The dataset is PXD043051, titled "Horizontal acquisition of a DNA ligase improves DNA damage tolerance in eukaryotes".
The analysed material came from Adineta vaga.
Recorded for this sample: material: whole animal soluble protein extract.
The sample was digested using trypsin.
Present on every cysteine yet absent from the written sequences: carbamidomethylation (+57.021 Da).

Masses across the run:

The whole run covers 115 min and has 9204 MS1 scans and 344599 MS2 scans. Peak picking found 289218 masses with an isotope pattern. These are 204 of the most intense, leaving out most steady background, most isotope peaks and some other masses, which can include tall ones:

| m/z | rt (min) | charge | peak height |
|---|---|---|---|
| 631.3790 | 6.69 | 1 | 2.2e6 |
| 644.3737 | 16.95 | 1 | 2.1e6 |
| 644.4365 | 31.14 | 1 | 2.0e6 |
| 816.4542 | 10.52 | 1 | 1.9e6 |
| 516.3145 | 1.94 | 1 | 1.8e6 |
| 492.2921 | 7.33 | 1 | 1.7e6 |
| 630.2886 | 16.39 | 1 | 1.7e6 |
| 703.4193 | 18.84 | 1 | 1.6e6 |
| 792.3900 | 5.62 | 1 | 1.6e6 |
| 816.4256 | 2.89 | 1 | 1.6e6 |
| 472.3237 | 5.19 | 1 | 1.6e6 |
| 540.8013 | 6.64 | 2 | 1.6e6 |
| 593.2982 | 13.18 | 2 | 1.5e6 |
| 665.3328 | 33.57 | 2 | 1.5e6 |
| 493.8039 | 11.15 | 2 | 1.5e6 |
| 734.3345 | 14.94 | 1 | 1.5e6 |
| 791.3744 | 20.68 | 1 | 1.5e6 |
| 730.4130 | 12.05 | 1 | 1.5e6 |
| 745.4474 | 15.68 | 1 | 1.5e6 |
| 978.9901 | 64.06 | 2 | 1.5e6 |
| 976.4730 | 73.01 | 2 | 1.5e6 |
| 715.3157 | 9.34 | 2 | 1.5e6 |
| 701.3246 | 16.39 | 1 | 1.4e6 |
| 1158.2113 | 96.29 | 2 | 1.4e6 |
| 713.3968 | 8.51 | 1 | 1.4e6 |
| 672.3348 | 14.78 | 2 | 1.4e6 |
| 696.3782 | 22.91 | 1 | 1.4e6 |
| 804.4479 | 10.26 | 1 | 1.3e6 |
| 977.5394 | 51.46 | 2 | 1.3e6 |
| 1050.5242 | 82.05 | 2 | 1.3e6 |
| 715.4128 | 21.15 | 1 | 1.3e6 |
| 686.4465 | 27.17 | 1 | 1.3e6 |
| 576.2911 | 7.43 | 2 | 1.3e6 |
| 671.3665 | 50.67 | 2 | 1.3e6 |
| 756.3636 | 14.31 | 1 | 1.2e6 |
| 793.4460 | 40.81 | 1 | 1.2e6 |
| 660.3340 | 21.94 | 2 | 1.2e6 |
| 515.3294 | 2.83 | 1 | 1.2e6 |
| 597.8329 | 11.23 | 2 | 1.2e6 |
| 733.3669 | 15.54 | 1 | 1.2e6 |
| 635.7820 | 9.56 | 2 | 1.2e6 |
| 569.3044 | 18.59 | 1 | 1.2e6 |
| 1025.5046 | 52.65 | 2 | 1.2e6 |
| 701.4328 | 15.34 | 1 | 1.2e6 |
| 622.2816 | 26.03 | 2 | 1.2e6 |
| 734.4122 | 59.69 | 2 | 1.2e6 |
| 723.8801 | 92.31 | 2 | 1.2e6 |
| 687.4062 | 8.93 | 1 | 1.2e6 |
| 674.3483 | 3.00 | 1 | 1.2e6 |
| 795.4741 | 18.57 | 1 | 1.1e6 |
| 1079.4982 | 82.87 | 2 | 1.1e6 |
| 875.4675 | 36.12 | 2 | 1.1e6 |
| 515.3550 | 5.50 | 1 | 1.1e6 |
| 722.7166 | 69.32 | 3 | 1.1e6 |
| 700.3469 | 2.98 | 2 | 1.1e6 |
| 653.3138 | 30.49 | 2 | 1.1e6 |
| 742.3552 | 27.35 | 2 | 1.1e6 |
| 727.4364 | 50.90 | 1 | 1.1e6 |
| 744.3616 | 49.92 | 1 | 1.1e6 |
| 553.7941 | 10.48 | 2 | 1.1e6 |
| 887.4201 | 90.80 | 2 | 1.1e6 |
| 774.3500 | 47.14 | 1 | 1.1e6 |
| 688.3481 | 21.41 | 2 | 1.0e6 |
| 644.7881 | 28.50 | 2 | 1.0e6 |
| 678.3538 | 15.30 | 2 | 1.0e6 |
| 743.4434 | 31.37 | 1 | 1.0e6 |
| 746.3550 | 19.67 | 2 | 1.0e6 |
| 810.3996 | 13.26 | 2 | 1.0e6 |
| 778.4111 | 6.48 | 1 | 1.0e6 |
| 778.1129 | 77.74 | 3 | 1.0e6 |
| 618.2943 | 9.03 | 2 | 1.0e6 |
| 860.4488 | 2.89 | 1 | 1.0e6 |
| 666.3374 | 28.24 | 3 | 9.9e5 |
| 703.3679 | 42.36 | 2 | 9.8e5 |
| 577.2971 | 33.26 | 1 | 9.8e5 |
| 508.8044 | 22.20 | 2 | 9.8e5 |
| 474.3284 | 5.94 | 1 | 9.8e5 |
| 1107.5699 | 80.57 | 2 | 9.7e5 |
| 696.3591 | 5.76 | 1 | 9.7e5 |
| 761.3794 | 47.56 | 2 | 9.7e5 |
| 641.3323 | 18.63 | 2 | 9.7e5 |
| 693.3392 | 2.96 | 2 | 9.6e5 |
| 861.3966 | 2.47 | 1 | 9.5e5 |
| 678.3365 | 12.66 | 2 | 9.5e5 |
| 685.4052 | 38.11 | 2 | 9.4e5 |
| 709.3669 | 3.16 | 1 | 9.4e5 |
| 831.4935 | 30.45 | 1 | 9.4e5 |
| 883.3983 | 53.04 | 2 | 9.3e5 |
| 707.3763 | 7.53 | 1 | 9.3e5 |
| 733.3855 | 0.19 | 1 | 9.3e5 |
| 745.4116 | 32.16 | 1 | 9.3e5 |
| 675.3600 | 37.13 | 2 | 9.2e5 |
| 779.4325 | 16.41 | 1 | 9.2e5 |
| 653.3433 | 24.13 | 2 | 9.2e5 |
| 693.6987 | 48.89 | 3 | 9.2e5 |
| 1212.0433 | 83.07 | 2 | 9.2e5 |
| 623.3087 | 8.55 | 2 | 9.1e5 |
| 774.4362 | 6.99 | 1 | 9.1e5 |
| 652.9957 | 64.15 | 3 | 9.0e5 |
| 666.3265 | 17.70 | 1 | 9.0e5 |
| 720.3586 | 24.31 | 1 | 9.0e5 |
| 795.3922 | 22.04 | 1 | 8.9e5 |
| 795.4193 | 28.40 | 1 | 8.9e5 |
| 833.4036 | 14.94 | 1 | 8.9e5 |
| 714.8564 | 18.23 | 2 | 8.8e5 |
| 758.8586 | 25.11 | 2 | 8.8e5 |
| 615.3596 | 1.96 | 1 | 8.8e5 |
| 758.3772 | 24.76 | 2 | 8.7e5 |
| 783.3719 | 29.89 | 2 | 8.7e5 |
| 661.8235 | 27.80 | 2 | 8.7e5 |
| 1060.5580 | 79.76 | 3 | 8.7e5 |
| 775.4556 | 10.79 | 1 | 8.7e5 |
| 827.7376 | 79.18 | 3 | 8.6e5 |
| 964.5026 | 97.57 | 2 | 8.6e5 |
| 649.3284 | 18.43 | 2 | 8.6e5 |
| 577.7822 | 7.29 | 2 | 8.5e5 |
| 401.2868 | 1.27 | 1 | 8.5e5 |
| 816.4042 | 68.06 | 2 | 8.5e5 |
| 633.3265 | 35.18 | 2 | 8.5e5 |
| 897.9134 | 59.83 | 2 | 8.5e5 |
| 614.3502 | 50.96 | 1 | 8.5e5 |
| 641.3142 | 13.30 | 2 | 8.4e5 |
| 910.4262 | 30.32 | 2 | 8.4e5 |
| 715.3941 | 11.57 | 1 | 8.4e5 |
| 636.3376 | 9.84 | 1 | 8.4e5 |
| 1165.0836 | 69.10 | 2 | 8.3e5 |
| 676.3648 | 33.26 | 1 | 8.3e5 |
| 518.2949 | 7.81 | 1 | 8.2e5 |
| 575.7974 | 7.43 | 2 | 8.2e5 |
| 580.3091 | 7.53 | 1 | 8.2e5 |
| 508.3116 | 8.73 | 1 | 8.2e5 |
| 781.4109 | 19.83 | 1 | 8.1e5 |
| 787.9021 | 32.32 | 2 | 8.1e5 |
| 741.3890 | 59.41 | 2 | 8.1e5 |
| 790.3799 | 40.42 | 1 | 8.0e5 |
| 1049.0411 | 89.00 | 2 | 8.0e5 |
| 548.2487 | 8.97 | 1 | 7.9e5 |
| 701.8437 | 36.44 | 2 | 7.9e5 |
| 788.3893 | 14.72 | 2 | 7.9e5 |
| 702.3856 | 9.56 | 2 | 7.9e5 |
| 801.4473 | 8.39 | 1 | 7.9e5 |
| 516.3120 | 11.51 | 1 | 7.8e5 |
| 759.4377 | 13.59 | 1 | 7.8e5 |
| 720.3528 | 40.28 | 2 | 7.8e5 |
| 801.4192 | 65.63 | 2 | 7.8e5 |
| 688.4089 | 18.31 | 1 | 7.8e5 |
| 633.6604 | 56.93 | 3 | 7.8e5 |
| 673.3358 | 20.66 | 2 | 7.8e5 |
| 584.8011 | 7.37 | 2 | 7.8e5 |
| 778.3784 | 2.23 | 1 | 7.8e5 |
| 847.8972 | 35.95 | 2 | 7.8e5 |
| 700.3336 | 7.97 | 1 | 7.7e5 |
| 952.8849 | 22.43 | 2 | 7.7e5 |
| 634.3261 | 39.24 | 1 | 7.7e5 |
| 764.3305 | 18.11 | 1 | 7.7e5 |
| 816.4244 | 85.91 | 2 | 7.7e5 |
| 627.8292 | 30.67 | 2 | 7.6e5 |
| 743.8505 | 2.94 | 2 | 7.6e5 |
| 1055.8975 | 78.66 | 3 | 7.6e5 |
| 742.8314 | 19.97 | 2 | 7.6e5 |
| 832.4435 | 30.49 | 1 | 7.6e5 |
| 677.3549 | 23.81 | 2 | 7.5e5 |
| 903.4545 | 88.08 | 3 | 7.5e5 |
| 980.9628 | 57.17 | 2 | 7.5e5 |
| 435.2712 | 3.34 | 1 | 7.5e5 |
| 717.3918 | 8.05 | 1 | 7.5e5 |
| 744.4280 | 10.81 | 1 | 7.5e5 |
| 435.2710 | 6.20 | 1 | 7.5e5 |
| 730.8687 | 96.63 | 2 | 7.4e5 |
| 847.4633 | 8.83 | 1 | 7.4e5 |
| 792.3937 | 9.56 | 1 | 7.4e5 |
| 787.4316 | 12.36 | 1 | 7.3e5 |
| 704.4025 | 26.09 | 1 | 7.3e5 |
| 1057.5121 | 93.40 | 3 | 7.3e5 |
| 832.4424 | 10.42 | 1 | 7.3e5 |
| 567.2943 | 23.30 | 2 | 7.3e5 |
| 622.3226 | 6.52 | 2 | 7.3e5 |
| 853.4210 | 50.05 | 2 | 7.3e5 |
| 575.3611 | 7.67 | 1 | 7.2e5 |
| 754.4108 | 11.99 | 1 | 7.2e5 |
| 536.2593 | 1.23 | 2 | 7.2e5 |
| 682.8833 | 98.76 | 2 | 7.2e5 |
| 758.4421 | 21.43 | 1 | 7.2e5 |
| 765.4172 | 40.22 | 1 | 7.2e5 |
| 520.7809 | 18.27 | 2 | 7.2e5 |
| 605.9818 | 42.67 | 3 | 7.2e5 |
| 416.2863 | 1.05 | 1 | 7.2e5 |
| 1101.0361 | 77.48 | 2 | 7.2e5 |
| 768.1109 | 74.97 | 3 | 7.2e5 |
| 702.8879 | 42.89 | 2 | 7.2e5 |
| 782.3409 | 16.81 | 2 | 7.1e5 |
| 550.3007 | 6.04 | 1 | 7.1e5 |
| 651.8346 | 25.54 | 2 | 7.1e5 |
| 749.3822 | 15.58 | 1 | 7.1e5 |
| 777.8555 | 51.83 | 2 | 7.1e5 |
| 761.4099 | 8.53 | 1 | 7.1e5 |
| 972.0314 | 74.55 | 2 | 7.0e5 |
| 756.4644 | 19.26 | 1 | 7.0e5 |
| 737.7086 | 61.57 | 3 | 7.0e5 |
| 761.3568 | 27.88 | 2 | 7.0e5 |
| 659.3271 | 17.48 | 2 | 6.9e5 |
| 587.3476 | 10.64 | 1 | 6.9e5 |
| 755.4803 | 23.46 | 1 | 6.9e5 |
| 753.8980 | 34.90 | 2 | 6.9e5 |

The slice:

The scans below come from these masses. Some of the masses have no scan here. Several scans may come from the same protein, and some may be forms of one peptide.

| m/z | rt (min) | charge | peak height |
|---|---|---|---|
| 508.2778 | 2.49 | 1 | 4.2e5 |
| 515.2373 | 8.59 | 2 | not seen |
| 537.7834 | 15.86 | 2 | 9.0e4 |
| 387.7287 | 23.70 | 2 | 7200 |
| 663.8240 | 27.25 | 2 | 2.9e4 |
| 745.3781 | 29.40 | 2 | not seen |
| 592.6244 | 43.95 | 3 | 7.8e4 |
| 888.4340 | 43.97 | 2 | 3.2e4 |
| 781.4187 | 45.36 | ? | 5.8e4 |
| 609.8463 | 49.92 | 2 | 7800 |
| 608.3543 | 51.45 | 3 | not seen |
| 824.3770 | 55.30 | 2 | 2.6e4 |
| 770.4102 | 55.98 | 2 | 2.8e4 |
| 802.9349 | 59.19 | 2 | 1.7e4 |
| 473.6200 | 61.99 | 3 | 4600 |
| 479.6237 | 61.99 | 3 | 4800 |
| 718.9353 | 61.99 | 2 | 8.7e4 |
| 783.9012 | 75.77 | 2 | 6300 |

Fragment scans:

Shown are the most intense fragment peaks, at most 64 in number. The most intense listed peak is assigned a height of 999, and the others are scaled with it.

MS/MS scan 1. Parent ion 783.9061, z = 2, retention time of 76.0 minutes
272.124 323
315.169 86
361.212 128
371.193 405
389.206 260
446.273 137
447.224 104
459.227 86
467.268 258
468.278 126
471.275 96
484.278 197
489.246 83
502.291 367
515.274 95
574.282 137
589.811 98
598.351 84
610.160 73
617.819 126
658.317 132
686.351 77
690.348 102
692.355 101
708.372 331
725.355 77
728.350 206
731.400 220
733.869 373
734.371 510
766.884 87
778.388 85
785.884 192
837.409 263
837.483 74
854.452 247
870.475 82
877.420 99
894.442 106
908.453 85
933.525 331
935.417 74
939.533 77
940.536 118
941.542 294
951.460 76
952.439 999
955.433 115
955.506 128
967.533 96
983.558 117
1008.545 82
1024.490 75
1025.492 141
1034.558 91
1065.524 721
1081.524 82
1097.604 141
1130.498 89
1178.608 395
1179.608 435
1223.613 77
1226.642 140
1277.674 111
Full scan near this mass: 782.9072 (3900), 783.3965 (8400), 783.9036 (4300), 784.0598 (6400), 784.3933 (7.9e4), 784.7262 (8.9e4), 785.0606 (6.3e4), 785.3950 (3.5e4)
Interpreted peaks: 446.273 y(4)+, 708.372 y(6)+, 837.409 y(7)+, 952.439 y(8)+, 1065.524 y(9)+, 1178.608 y(10)+, 589.811 y(10)++, 389.206 b(4)+, 502.291 b(5)+, 690.348 y(6)-H2O+, 935.417 y(8)-NH3+, 371.193 b(4)-H2O+, 484.278 b(5)-H2O+, 361.212 a(4)+, 1179.608 y(10)+ iso1
Best match: SSTIILDEFDSIAR 0.90

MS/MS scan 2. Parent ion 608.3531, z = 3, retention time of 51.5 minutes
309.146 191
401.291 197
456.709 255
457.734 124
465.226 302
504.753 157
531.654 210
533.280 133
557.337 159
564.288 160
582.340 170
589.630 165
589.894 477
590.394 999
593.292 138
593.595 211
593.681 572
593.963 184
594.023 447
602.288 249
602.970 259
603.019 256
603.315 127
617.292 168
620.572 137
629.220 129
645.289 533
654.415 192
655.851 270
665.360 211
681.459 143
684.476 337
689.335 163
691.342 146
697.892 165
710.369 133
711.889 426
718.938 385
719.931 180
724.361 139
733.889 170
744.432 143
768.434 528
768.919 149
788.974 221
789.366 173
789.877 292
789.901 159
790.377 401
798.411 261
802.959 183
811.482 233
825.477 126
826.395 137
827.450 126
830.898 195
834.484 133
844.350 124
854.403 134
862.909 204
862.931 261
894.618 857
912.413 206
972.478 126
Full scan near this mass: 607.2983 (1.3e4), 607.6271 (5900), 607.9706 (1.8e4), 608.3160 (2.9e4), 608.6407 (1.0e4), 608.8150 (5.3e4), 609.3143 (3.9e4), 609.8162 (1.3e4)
Interpreted peaks: 401.291 y(3)+, 684.476 y(6)+, 894.618 y(8)+, 589.894 y(10)++, 654.415 y(11)++, 718.938 y(12)++, 645.289 b(5)+, 465.226 b(7)++, 711.889 b(12)++, 768.434 b(13)++, 912.413 b(7)-NH3+, 456.709 b(7)-NH3++, 504.753 b(8)-H2O++, 617.292 a(5)+
Best match: SE[Methyl]REEQRPLGLILLR 0.45 or SER[Methyl]EEQRPLGLILLR 0.40 or something unlisted 0.15
Positional isomers that this scan does not fully resolve.

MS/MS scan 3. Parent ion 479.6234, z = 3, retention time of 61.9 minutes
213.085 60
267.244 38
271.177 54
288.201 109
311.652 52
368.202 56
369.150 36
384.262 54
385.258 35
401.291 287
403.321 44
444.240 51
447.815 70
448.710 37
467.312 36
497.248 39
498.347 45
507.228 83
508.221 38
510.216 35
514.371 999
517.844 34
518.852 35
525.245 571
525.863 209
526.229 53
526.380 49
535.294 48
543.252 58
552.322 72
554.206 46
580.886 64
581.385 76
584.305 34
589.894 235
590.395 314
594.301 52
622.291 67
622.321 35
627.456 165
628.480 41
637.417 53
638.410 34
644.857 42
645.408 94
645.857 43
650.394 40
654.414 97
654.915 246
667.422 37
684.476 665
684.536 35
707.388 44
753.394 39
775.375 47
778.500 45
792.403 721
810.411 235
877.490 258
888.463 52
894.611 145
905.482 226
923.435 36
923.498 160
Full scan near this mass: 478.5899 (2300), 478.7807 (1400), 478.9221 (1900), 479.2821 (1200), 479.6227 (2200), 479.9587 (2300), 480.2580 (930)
Interpreted peaks: 288.201 y(2)+, 401.291 y(3)+, 514.371 y(4)+, 627.456 y(5)+, 684.476 y(6)+, 894.611 y(8)+, 447.815 y(8)++, 525.863 y(9)++, 589.894 y(10)++, 654.414 y(11)++, 543.252 b(4)+, 753.394 b(6)+, 810.411 b(7)+, 923.498 b(8)+, 271.177 y(2)-NH3+, 384.262 y(3)-NH3+, 581.385 y(10)-NH3++, 645.408 y(11)-H2O++, 525.245 b(4)-H2O+, 526.229 b(4)-NH3+, 622.291 b(5)-H2O+, 311.652 b(5)-H2O++, 792.403 b(7)-H2O+, 905.482 b(8)-H2O+, 590.395 y(10)++ iso1
Best match: EEQRPLGLILLR 0.99

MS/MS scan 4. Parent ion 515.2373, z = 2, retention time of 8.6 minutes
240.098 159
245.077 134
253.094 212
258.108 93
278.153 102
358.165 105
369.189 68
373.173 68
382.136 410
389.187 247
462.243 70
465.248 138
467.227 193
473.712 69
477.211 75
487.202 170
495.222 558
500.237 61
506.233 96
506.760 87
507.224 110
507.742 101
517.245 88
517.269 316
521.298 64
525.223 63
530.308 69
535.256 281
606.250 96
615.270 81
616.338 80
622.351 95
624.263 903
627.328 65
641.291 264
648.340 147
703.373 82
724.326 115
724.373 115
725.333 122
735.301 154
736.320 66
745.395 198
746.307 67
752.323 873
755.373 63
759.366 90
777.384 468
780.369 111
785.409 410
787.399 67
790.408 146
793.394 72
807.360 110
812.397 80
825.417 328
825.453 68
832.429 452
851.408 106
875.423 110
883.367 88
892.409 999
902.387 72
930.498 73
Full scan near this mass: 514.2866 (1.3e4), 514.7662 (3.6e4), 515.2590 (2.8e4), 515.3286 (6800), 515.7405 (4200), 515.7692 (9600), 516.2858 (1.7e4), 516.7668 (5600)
Interpreted peaks: 278.153 y(2)+, 535.256 y(4)+, 648.340 y(5)+, 777.384 y(6)+, 892.409 y(7)+, 253.094 b(2)+, 382.136 b(3)+, 495.222 b(4)+, 624.263 b(5)+, 752.323 b(6)+, 883.367 b(7)+, 517.245 y(4)-H2O+, 759.366 y(6)-H2O+, 477.211 b(4)-H2O+, 606.250 b(5)-H2O+, 735.301 b(6)-NH3+, 467.227 a(4)+, 724.326 a(6)+, 506.233 p-H2O++, 240.098 EQ-H2O internal, 245.077 DE internal, 258.108 EQ internal, 487.202 DEIE internal, 500.237 EIEQ internal
Best match: HDEIEQMK 0.99

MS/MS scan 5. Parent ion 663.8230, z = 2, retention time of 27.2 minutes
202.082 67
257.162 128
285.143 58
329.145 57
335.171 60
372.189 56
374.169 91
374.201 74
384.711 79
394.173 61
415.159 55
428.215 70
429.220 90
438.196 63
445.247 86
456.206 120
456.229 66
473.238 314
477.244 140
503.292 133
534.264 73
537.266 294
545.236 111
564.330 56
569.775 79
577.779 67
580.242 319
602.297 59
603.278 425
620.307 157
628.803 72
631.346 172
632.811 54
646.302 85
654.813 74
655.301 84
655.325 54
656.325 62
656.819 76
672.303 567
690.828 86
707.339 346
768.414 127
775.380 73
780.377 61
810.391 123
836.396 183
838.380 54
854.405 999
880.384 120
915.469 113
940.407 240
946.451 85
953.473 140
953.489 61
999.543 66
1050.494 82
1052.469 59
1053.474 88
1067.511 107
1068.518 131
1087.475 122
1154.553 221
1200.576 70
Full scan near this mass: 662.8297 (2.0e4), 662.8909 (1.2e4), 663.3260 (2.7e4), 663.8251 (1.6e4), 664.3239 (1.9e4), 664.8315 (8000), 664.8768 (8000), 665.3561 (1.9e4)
Interpreted peaks: 854.405 y(7)+, 953.473 y(8)+, 477.244 y(8)++, 1067.511 y(9)+, 534.264 y(9)++, 1154.553 y(10)+, 577.779 y(10)++, 374.169 b(4)+, 473.238 b(5)+, 620.307 b(6)+, 707.339 b(7)+, 838.380 b(8)+, 1052.469 b(10)+, 257.162 y(2)-H2O+, 372.189 y(3)-H2O+, 836.396 y(7)-H2O+, 1050.494 y(9)-NH3+, 456.206 b(5)-NH3+, 602.297 b(6)-H2O+, 603.278 b(6)-NH3+, 654.813 p-H2O++, 655.301 p-NH3++, 202.082 SN internal, 1068.518 y(9)+ iso1
Best match: ATSNVFSMVDQK 0.75 or something unlisted 0.25

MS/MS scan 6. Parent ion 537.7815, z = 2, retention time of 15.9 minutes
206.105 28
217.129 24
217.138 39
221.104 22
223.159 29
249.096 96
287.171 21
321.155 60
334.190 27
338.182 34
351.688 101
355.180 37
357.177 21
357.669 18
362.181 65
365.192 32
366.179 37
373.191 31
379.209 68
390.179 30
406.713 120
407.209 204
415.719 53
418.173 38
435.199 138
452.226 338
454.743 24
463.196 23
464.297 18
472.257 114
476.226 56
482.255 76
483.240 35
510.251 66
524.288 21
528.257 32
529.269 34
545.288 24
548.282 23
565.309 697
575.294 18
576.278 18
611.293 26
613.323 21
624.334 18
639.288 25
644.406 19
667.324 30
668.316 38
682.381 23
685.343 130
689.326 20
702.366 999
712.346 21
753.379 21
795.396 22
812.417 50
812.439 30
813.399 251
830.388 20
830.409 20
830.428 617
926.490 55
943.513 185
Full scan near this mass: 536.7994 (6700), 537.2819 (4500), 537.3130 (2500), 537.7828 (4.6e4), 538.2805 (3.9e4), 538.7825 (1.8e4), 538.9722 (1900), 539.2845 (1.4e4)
Interpreted peaks: 338.182 y(2)+, 452.226 y(3)+, 565.309 y(4)+, 702.366 y(5)+, 351.688 y(5)++, 830.428 y(6)+, 415.719 y(6)++, 943.513 y(7)+, 472.257 y(7)++, 373.191 b(3)+, 510.251 b(4)+, 321.155 y(2)-NH3+, 435.199 y(3)-NH3+, 548.282 y(4)-NH3+, 685.343 y(5)-NH3+, 813.399 y(6)-NH3+, 407.209 y(6)-NH3++, 926.490 y(7)-NH3+, 355.180 b(3)-H2O+, 217.138 a(2)+, 482.255 a(4)+, 529.269 p-NH3++, 365.192 HIN internal, 379.209 LQH internal, 528.257 HINY internal
Best match: MLQHINYR 0.99

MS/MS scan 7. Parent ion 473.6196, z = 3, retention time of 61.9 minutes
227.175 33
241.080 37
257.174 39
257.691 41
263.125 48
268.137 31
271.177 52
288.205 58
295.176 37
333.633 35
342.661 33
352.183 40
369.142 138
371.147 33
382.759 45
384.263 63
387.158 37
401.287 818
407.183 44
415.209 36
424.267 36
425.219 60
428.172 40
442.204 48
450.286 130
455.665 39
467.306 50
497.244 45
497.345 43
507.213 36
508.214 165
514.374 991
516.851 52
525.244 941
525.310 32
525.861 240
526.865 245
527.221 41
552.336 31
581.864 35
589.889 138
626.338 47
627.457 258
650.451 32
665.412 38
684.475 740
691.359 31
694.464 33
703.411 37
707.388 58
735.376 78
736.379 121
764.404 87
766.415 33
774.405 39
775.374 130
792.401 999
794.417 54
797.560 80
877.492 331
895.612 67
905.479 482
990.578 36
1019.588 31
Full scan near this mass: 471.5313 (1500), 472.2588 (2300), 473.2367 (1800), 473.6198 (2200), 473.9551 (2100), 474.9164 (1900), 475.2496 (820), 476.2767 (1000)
Relative to scan 3, the neutral mass is about 18.01 Da lighter. Shared peaks include that scan's y(2)+, y(3)+, y(4)+, y(5)+, y(6)+, y(9)++ and y(10)++. Shifted by that mass: scan 3's b(4)+ to 525.244, b(6)+ to 735.376, b(7)+ to 792.401, b(8)+ to 905.479.
Interpreted peaks: 288.205 y(2)+, 401.287 y(3)+, 514.374 y(4)+, 257.691 y(4)++, 627.457 y(5)+, 684.475 y(6)+, 797.560 y(7)+, 525.861 y(9)++, 589.889 y(10)++, 241.080 b(2)+, 369.142 b(3)+, 525.244 b(4)+, 263.125 b(4)++, 735.376 b(6)+, 792.401 b(7)+, 905.479 b(8)+, 271.177 y(2)-NH3+, 384.263 y(3)-NH3+, 497.345 y(4)-NH3+, 508.214 b(4)-NH3+, 775.374 b(7)-NH3+, 497.244 a(4)+, 707.388 a(6)+, 764.404 a(7)+, 877.492 a(8)+, 227.175 LI internal, 424.267 RPLG internal
Best match: [Glu->pyro-Glu]-EEQRPLGLILLR 0.75 or something unlisted 0.25

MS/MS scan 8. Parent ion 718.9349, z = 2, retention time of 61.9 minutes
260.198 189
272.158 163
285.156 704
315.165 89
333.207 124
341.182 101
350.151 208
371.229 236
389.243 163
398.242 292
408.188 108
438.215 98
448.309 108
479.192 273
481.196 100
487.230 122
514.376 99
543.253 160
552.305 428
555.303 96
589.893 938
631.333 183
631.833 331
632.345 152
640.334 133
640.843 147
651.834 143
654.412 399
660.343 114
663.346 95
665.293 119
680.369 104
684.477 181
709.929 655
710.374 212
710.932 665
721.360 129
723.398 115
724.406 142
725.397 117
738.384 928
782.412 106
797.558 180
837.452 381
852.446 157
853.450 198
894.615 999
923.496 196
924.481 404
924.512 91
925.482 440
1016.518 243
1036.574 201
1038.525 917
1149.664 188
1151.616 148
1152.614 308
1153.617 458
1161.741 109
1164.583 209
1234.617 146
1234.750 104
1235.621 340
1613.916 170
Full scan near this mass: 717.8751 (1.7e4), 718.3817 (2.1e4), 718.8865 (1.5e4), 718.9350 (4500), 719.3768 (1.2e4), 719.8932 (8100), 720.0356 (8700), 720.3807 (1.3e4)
Same neutral mass as scan 3, at another charge and at about the same time. Shared peaks include scan 3's b(4)+, b(8)+, y(4)+, y(6)+, y(8)+, y(10)++ and y(11)++.
Interpreted peaks: 514.376 y(4)+, 684.477 y(6)+, 797.558 y(7)+, 894.615 y(8)+, 589.893 y(10)++, 654.412 y(11)++, 543.253 b(4)+, 923.496 b(8)+, 1036.574 b(9)+, 1149.664 b(10)+, 1161.741 y(10)-NH3+, 709.929 p-H2O++
Best match: EEQRPLGLILLR 0.99
Probably co-isolated: VGQINSVWYELK/2 at m/z 718.38, with 260.198 y(2)+, 285.156 b(3)+, 389.243 y(3)+, 398.242 b(4)+, 552.305 y(4)+, 738.384 y(5)+, 837.452 y(6)+, 924.481 y(7)+, 1038.525 y(8)+, 1151.616 y(9)+

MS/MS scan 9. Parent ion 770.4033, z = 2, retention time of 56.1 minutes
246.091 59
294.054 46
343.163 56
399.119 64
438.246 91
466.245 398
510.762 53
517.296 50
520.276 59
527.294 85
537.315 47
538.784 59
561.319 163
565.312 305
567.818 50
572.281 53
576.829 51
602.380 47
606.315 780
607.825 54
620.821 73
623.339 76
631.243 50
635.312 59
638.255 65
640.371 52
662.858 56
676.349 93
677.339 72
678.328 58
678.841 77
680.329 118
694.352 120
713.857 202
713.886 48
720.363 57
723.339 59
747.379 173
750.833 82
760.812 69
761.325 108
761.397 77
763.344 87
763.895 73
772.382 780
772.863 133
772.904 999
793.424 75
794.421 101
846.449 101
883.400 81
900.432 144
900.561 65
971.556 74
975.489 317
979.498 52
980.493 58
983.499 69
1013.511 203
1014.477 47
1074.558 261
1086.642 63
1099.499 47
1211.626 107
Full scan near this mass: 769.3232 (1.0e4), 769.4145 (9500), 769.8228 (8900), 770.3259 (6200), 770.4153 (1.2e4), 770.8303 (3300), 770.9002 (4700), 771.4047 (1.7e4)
Interpreted peaks: 561.319 y(4)+, 676.349 y(5)+, 747.379 y(6)+, 846.449 y(7)+, 975.489 y(8)+, 1074.558 y(9)+, 1211.626 y(10)+, 606.315 y(10)++, 662.858 y(11)++, 466.245 b(5)+, 565.312 b(6)+, 694.352 b(7)+, 793.424 b(8)+, 979.498 b(10)+, 438.246 a(5)+, 537.315 a(6)+, 761.397 p-H2O++, 980.493 b(10)+ iso1
Best match: GGTIHVEVADSWLR 0.99

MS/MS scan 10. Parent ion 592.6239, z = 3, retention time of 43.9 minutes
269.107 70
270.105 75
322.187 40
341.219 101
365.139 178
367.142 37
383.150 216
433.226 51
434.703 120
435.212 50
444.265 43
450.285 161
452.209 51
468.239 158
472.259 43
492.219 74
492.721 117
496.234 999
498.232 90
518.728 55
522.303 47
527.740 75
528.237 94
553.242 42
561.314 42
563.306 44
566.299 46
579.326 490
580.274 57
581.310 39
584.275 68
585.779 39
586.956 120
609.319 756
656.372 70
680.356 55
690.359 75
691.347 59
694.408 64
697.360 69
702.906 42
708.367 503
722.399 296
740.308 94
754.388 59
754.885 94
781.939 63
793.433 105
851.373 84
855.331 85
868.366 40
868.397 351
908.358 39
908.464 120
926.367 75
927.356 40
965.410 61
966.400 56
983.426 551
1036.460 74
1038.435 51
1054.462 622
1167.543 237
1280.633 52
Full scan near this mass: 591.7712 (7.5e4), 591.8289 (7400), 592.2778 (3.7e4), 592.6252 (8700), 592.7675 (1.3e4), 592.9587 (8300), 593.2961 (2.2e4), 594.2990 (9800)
Interpreted peaks: 450.285 y(3)+, 579.326 y(4)+, 708.367 y(5)+, 868.397 y(6)+, 434.703 y(6)++, 983.426 y(7)+, 492.219 y(7)++, 1054.462 y(8)+, 527.740 y(8)++, 1167.543 y(9)+, 584.275 y(9)++, 1280.633 y(10)+, 697.360 y(11)++, 754.388 y(12)++, 269.107 b(2)+, 383.150 b(3)+, 496.234 b(4)+, 609.319 b(5)+, 722.399 b(6)+, 793.433 b(7)+, 908.464 b(8)+, 561.314 y(4)-H2O+, 690.359 y(5)-H2O+, 691.347 y(5)-NH3+, 851.373 y(6)-NH3+, 965.410 y(7)-H2O+, 966.400 y(7)-NH3+, 1036.460 y(8)-H2O+, 518.728 y(8)-H2O++, 365.139 b(3)-H2O+, 468.239 a(4)+, 694.408 a(6)+, 341.219 NLI internal, 472.259 MNLI internal, 528.237 y(8)++ iso1, 754.885 y(12)++ iso1
Best match: HMNLILADCEEFRK 0.99

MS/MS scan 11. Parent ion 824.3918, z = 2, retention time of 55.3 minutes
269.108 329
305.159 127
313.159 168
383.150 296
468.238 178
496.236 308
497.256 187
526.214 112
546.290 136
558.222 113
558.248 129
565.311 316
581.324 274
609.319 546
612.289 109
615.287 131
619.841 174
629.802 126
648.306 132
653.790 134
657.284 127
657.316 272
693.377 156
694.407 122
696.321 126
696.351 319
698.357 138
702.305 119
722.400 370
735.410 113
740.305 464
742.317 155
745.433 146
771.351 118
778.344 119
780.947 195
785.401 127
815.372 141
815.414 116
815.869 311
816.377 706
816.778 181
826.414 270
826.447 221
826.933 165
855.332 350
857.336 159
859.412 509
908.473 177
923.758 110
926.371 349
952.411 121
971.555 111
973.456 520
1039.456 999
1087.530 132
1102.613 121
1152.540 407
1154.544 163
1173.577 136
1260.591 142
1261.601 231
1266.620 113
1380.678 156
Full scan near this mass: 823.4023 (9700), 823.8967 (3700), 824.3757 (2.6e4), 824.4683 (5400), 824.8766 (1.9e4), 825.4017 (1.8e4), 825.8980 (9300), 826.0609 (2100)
Relative to scan 10, this peptide measures about 128.08 Da lighter. Recurring here: that scan's b(2)+, b(3)+, b(4)+, b(5)+, b(6)+ and b(8)+. Shifted by that mass: that scan's y(6)+ to 740.305 (y(5)+ here), y(7)+ to 855.332 (y(6)+ here), y(8)+ to 926.371 (y(7)+ here), y(9)+ to 1039.456 (y(8)+ here), y(10)+ to 1152.540 (y(9)+ here).
Interpreted peaks: 740.305 y(5)+, 855.332 y(6)+, 926.371 y(7)+, 1039.456 y(8)+, 1152.540 y(9)+, 269.108 b(2)+, 383.150 b(3)+, 496.236 b(4)+, 609.319 b(5)+, 722.400 b(6)+, 908.473 b(8)+, 305.159 y(2)-NH3+, 468.238 a(4)+, 581.324 a(5)+, 694.407 a(6)+, 815.869 p-NH3++
Best match: HMNLILADCEEFR 0.99

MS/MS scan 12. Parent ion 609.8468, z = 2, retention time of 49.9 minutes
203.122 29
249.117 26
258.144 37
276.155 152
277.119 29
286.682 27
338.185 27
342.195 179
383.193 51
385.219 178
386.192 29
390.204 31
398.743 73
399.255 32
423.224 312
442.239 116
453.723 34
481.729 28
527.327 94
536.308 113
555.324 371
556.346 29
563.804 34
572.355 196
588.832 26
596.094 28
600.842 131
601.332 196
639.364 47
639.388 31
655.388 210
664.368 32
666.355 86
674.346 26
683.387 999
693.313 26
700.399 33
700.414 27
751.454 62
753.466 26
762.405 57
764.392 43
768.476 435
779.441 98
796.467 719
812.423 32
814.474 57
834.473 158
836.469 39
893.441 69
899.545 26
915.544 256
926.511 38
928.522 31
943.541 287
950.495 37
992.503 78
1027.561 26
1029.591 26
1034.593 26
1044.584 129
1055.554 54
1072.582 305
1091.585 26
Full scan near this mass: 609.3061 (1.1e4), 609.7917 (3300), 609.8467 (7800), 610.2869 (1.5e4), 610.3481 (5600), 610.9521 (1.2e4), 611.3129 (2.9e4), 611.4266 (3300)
Interpreted peaks: 276.155 y(2)+, 423.224 y(3)+, 536.308 y(4)+, 664.368 y(5)+, 834.473 y(7)+, 385.219 b(3)+, 442.239 b(4)+, 555.324 b(5)+, 683.387 b(6)+, 342.195 b(6)++, 796.467 b(7)+, 943.541 b(8)+, 1072.582 b(9)+, 258.144 y(2)-H2O+, 666.355 b(6)-NH3+, 779.441 b(7)-NH3+, 926.511 b(8)-NH3+, 1055.554 b(9)-NH3+, 527.327 a(5)+, 655.388 a(6)+, 768.476 a(7)+, 915.544 a(8)+, 1044.584 a(9)+, 600.842 p-H2O++, 601.332 p-NH3++, 277.119 FE internal, 390.204 LFE internal
Best match: RLDGLQLFEK 0.99

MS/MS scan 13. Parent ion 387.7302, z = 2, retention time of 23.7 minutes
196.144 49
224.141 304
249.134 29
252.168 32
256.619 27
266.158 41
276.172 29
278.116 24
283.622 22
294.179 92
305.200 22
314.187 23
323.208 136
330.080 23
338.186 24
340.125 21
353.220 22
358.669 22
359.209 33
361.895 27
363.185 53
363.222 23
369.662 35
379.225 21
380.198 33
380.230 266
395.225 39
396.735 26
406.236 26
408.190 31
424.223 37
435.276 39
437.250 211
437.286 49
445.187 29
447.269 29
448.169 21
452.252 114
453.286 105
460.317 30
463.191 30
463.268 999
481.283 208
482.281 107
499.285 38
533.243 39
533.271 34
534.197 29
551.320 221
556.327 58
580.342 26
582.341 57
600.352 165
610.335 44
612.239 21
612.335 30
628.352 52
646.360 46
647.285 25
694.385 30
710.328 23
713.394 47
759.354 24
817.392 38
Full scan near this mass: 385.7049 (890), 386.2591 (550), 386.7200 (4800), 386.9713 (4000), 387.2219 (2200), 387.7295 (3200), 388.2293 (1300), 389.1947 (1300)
Interpreted peaks: nothing assigned
Best match: not identified

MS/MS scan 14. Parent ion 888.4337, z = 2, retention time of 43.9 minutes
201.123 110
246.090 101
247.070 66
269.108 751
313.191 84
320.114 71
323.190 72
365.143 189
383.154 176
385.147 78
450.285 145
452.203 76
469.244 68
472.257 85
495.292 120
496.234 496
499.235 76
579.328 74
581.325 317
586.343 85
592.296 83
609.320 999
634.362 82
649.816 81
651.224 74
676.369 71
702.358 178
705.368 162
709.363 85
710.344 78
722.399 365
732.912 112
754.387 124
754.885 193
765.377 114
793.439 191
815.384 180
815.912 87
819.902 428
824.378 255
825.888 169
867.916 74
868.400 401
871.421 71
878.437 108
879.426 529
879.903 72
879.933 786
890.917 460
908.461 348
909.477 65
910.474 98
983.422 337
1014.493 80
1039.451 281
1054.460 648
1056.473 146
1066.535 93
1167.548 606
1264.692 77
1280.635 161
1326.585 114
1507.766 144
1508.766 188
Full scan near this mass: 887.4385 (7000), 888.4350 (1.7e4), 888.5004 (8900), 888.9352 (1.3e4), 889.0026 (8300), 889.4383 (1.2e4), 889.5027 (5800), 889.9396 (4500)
Same neutral mass as scan 10, in a different charge state and at about the same time. Recurring here: scan 10's y(3)+, y(4)+, y(6)+, y(7)+, y(8)+, y(9)+, y(10)+ and y(12)++.
Interpreted peaks: 450.285 y(3)+, 579.328 y(4)+, 868.400 y(6)+, 983.422 y(7)+, 1054.460 y(8)+, 1167.548 y(9)+, 1280.635 y(10)+, 1507.766 y(12)+, 754.387 y(12)++, 819.902 y(13)++, 269.108 b(2)+, 383.154 b(3)+, 496.234 b(4)+, 609.320 b(5)+, 722.399 b(6)+, 793.439 b(7)+, 908.461 b(8)+, 1326.585 b(11)+, 815.384 b(13)++, 365.143 b(3)-H2O+, 592.296 b(5)-NH3+, 705.368 b(6)-NH3+, 581.325 a(5)+, 879.426 p-H2O++, 879.933 p-NH3++, 246.090 MN internal, 472.257 MNLI internal, 754.885 y(12)++ iso1, 1508.766 y(12)+ iso1
Best match: HMNLILADCEEFRK 0.99

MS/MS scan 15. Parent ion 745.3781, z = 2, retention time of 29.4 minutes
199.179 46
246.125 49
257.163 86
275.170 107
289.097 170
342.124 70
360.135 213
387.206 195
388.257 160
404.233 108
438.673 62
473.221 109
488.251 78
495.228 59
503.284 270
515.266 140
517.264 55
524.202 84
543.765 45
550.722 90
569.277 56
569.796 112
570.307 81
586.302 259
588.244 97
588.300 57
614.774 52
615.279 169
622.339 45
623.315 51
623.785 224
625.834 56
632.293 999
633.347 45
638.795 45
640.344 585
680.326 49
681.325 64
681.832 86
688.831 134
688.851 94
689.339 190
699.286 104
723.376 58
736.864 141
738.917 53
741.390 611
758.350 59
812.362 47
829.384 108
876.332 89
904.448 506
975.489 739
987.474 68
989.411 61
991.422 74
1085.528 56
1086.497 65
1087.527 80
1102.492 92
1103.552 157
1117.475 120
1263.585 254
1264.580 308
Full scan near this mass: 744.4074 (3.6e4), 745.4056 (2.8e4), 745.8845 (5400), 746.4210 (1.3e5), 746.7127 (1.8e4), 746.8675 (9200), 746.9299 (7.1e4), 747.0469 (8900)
Interpreted peaks: 275.170 y(2)+, 388.257 y(3)+, 503.284 y(4)+, 640.344 y(5)+, 741.390 y(6)+, 904.448 y(7)+, 975.489 y(8)+, 488.251 y(8)++, 1103.552 y(9)+, 1263.585 y(10)+, 632.293 y(10)++, 688.831 y(11)++, 387.206 b(3)+, 515.266 b(4)+, 586.302 b(5)+, 987.474 b(8)+, 1102.492 b(9)+, 257.163 y(2)-H2O+, 622.339 y(5)-H2O+, 623.315 y(5)-NH3+, 723.376 y(6)-H2O+, 1085.528 y(9)-H2O+, 543.765 y(9)-NH3++, 623.785 y(10)-NH3++, 680.326 y(11)-NH3++, 569.277 b(5)-NH3+, 199.179 a(2)+, 736.864 p-NH3++, 289.097 CQ internal, 360.135 CQA internal, 473.221 LCQA internal, 1264.580 y(10)+ iso1
Best match: LLCQAYTHDLQK 0.99

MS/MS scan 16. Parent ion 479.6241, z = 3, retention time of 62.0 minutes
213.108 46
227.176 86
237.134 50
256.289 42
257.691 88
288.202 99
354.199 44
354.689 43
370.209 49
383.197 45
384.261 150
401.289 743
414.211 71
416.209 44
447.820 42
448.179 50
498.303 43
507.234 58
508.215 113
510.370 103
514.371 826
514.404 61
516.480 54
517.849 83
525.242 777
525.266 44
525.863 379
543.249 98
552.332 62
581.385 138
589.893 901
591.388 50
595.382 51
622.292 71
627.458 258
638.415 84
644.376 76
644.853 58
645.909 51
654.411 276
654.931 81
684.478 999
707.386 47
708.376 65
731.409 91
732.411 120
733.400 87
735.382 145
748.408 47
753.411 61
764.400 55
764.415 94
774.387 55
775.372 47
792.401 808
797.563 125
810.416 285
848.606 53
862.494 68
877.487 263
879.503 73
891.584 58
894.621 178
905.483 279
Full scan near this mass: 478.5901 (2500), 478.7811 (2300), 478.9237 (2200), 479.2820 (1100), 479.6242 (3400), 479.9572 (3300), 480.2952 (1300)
The same precursor as scan 3 and at about the same time. Shared peaks include scan 3's y(3)+, y(4)+, y(5)+, y(6)+, y(8)+, y(9)++, y(10)++ and y(11)++.
Interpreted peaks: 288.202 y(2)+, 401.289 y(3)+, 514.371 y(4)+, 257.691 y(4)++, 627.458 y(5)+, 684.478 y(6)+, 797.563 y(7)+, 894.621 y(8)+, 525.863 y(9)++, 589.893 y(10)++, 654.411 y(11)++, 543.249 b(4)+, 810.416 b(7)+, 384.261 y(3)-NH3+, 581.385 y(10)-NH3++, 525.242 b(4)-H2O+, 622.292 b(5)-H2O+, 735.382 b(6)-H2O+, 792.401 b(7)-H2O+, 905.483 b(8)-H2O+, 227.176 LI internal, 414.211 EQR internal
Best match: EEQRPLGLILLR 0.99

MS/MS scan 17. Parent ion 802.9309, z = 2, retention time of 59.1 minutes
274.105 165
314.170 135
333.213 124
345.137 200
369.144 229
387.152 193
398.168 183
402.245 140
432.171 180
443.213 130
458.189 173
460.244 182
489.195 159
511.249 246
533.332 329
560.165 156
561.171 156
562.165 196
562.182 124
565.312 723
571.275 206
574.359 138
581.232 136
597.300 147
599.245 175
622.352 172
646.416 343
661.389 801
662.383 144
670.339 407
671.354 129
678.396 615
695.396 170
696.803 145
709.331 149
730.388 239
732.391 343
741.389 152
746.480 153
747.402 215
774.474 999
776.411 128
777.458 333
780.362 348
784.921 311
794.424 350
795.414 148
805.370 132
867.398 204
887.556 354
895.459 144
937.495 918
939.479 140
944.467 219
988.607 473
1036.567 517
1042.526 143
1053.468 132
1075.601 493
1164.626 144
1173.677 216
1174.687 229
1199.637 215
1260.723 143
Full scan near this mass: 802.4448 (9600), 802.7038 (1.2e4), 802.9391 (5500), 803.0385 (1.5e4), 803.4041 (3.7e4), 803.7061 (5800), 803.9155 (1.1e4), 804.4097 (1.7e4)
Interpreted peaks: 333.213 y(3)+, 574.359 y(5)+, 661.389 y(6)+, 774.474 y(7)+, 887.556 y(8)+, 988.607 y(9)+, 1173.677 y(11)+, 1260.723 y(12)+, 274.105 b(3)+, 345.137 b(4)+, 432.171 b(5)+, 489.195 b(6)+, 944.467 b(10)+, 622.352 y(12)-NH3++, 599.245 b(7)-H2O+, 794.424 p-NH3++, 1174.687 y(11)+ iso1
Best match: SEGASGQTIISQLVSK 0.99

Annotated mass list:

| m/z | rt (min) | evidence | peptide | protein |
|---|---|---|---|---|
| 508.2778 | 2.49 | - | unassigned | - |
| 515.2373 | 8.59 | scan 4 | HDEIEQMK | tRNA (adenine(58)-N(1))-methyltransferase non-catalytic subunit TRM6 (A0A814CAD0) |
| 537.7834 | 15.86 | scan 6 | MLQHINYR | Sm protein B (A0A816HCK5) |
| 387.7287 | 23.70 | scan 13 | unassigned | - |
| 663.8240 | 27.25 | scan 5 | ATSNVFSMVDQK (uncertain) | - |
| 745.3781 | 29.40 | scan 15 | LLCQAYTHDLQK | tRNA (adenine(58)-N(1))-methyltransferase non-catalytic subunit TRM6 (A0A814CAD0) |
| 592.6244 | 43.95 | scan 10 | HMNLILADCEEFRK | Sm protein B (A0A816HCK5) |
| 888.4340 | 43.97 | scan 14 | HMNLILADCEEFRK | Sm protein B (A0A816HCK5) |
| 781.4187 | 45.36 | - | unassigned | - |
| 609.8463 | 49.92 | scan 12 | RLDGLQLFEK | tRNA (adenine(58)-N(1))-methyltransferase non-catalytic subunit TRM6 (A0A814CAD0) |
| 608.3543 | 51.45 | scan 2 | SE[Methyl]REEQRPLGLILLR (site uncertain) | Sm protein B (A0A816HCK5) |
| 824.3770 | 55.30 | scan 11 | HMNLILADCEEFR | Sm protein B (A0A816HCK5) |
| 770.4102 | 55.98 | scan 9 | GGTIHVEVADSWLR | tRNA (adenine(58)-N(1))-methyltransferase non-catalytic subunit TRM6 (A0A814CAD0) |
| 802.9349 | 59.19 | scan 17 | SEGASGQTIISQLVSK | tRNA (adenine(58)-N(1))-methyltransferase non-catalytic subunit TRM6 (A0A814CAD0) |
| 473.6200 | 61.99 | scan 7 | [Glu->pyro-Glu]-EEQRPLGLILLR (uncertain) | Sm protein B (A0A816HCK5), if the peptide is right |
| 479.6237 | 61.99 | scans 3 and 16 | EEQRPLGLILLR | Sm protein B (A0A816HCK5) |
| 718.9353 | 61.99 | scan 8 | EEQRPLGLILLR | Sm protein B (A0A816HCK5) |
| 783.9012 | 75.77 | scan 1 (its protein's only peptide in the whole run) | SSTIILDEFDSIAR | Inositol-tetrakisphosphate 1-kinase (A0A813RVL6) (rests on one peptide) |

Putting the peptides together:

- Scans 2, 3, 6, 8, 10, 11, 14 and 16: 5 peptides of Sm protein B (XAT740_LOCUS61920, A0A816HCK5, Adineta ricciae). These scans cover residues 10-17, 38-51 and 59-73 of its 171 residues. Scan 7 may belong here too.
- Scans 4, 9, 12, 15 and 17: 5 peptides of tRNA (adenine(58)-N(1))-methyltransferase non-catalytic subunit TRM6 (XAT740_LOCUS9921, A0A814CAD0, Adineta ricciae). These scans cover residues 107-130, 166-177, 296-305 and 357-370 of its 400 residues.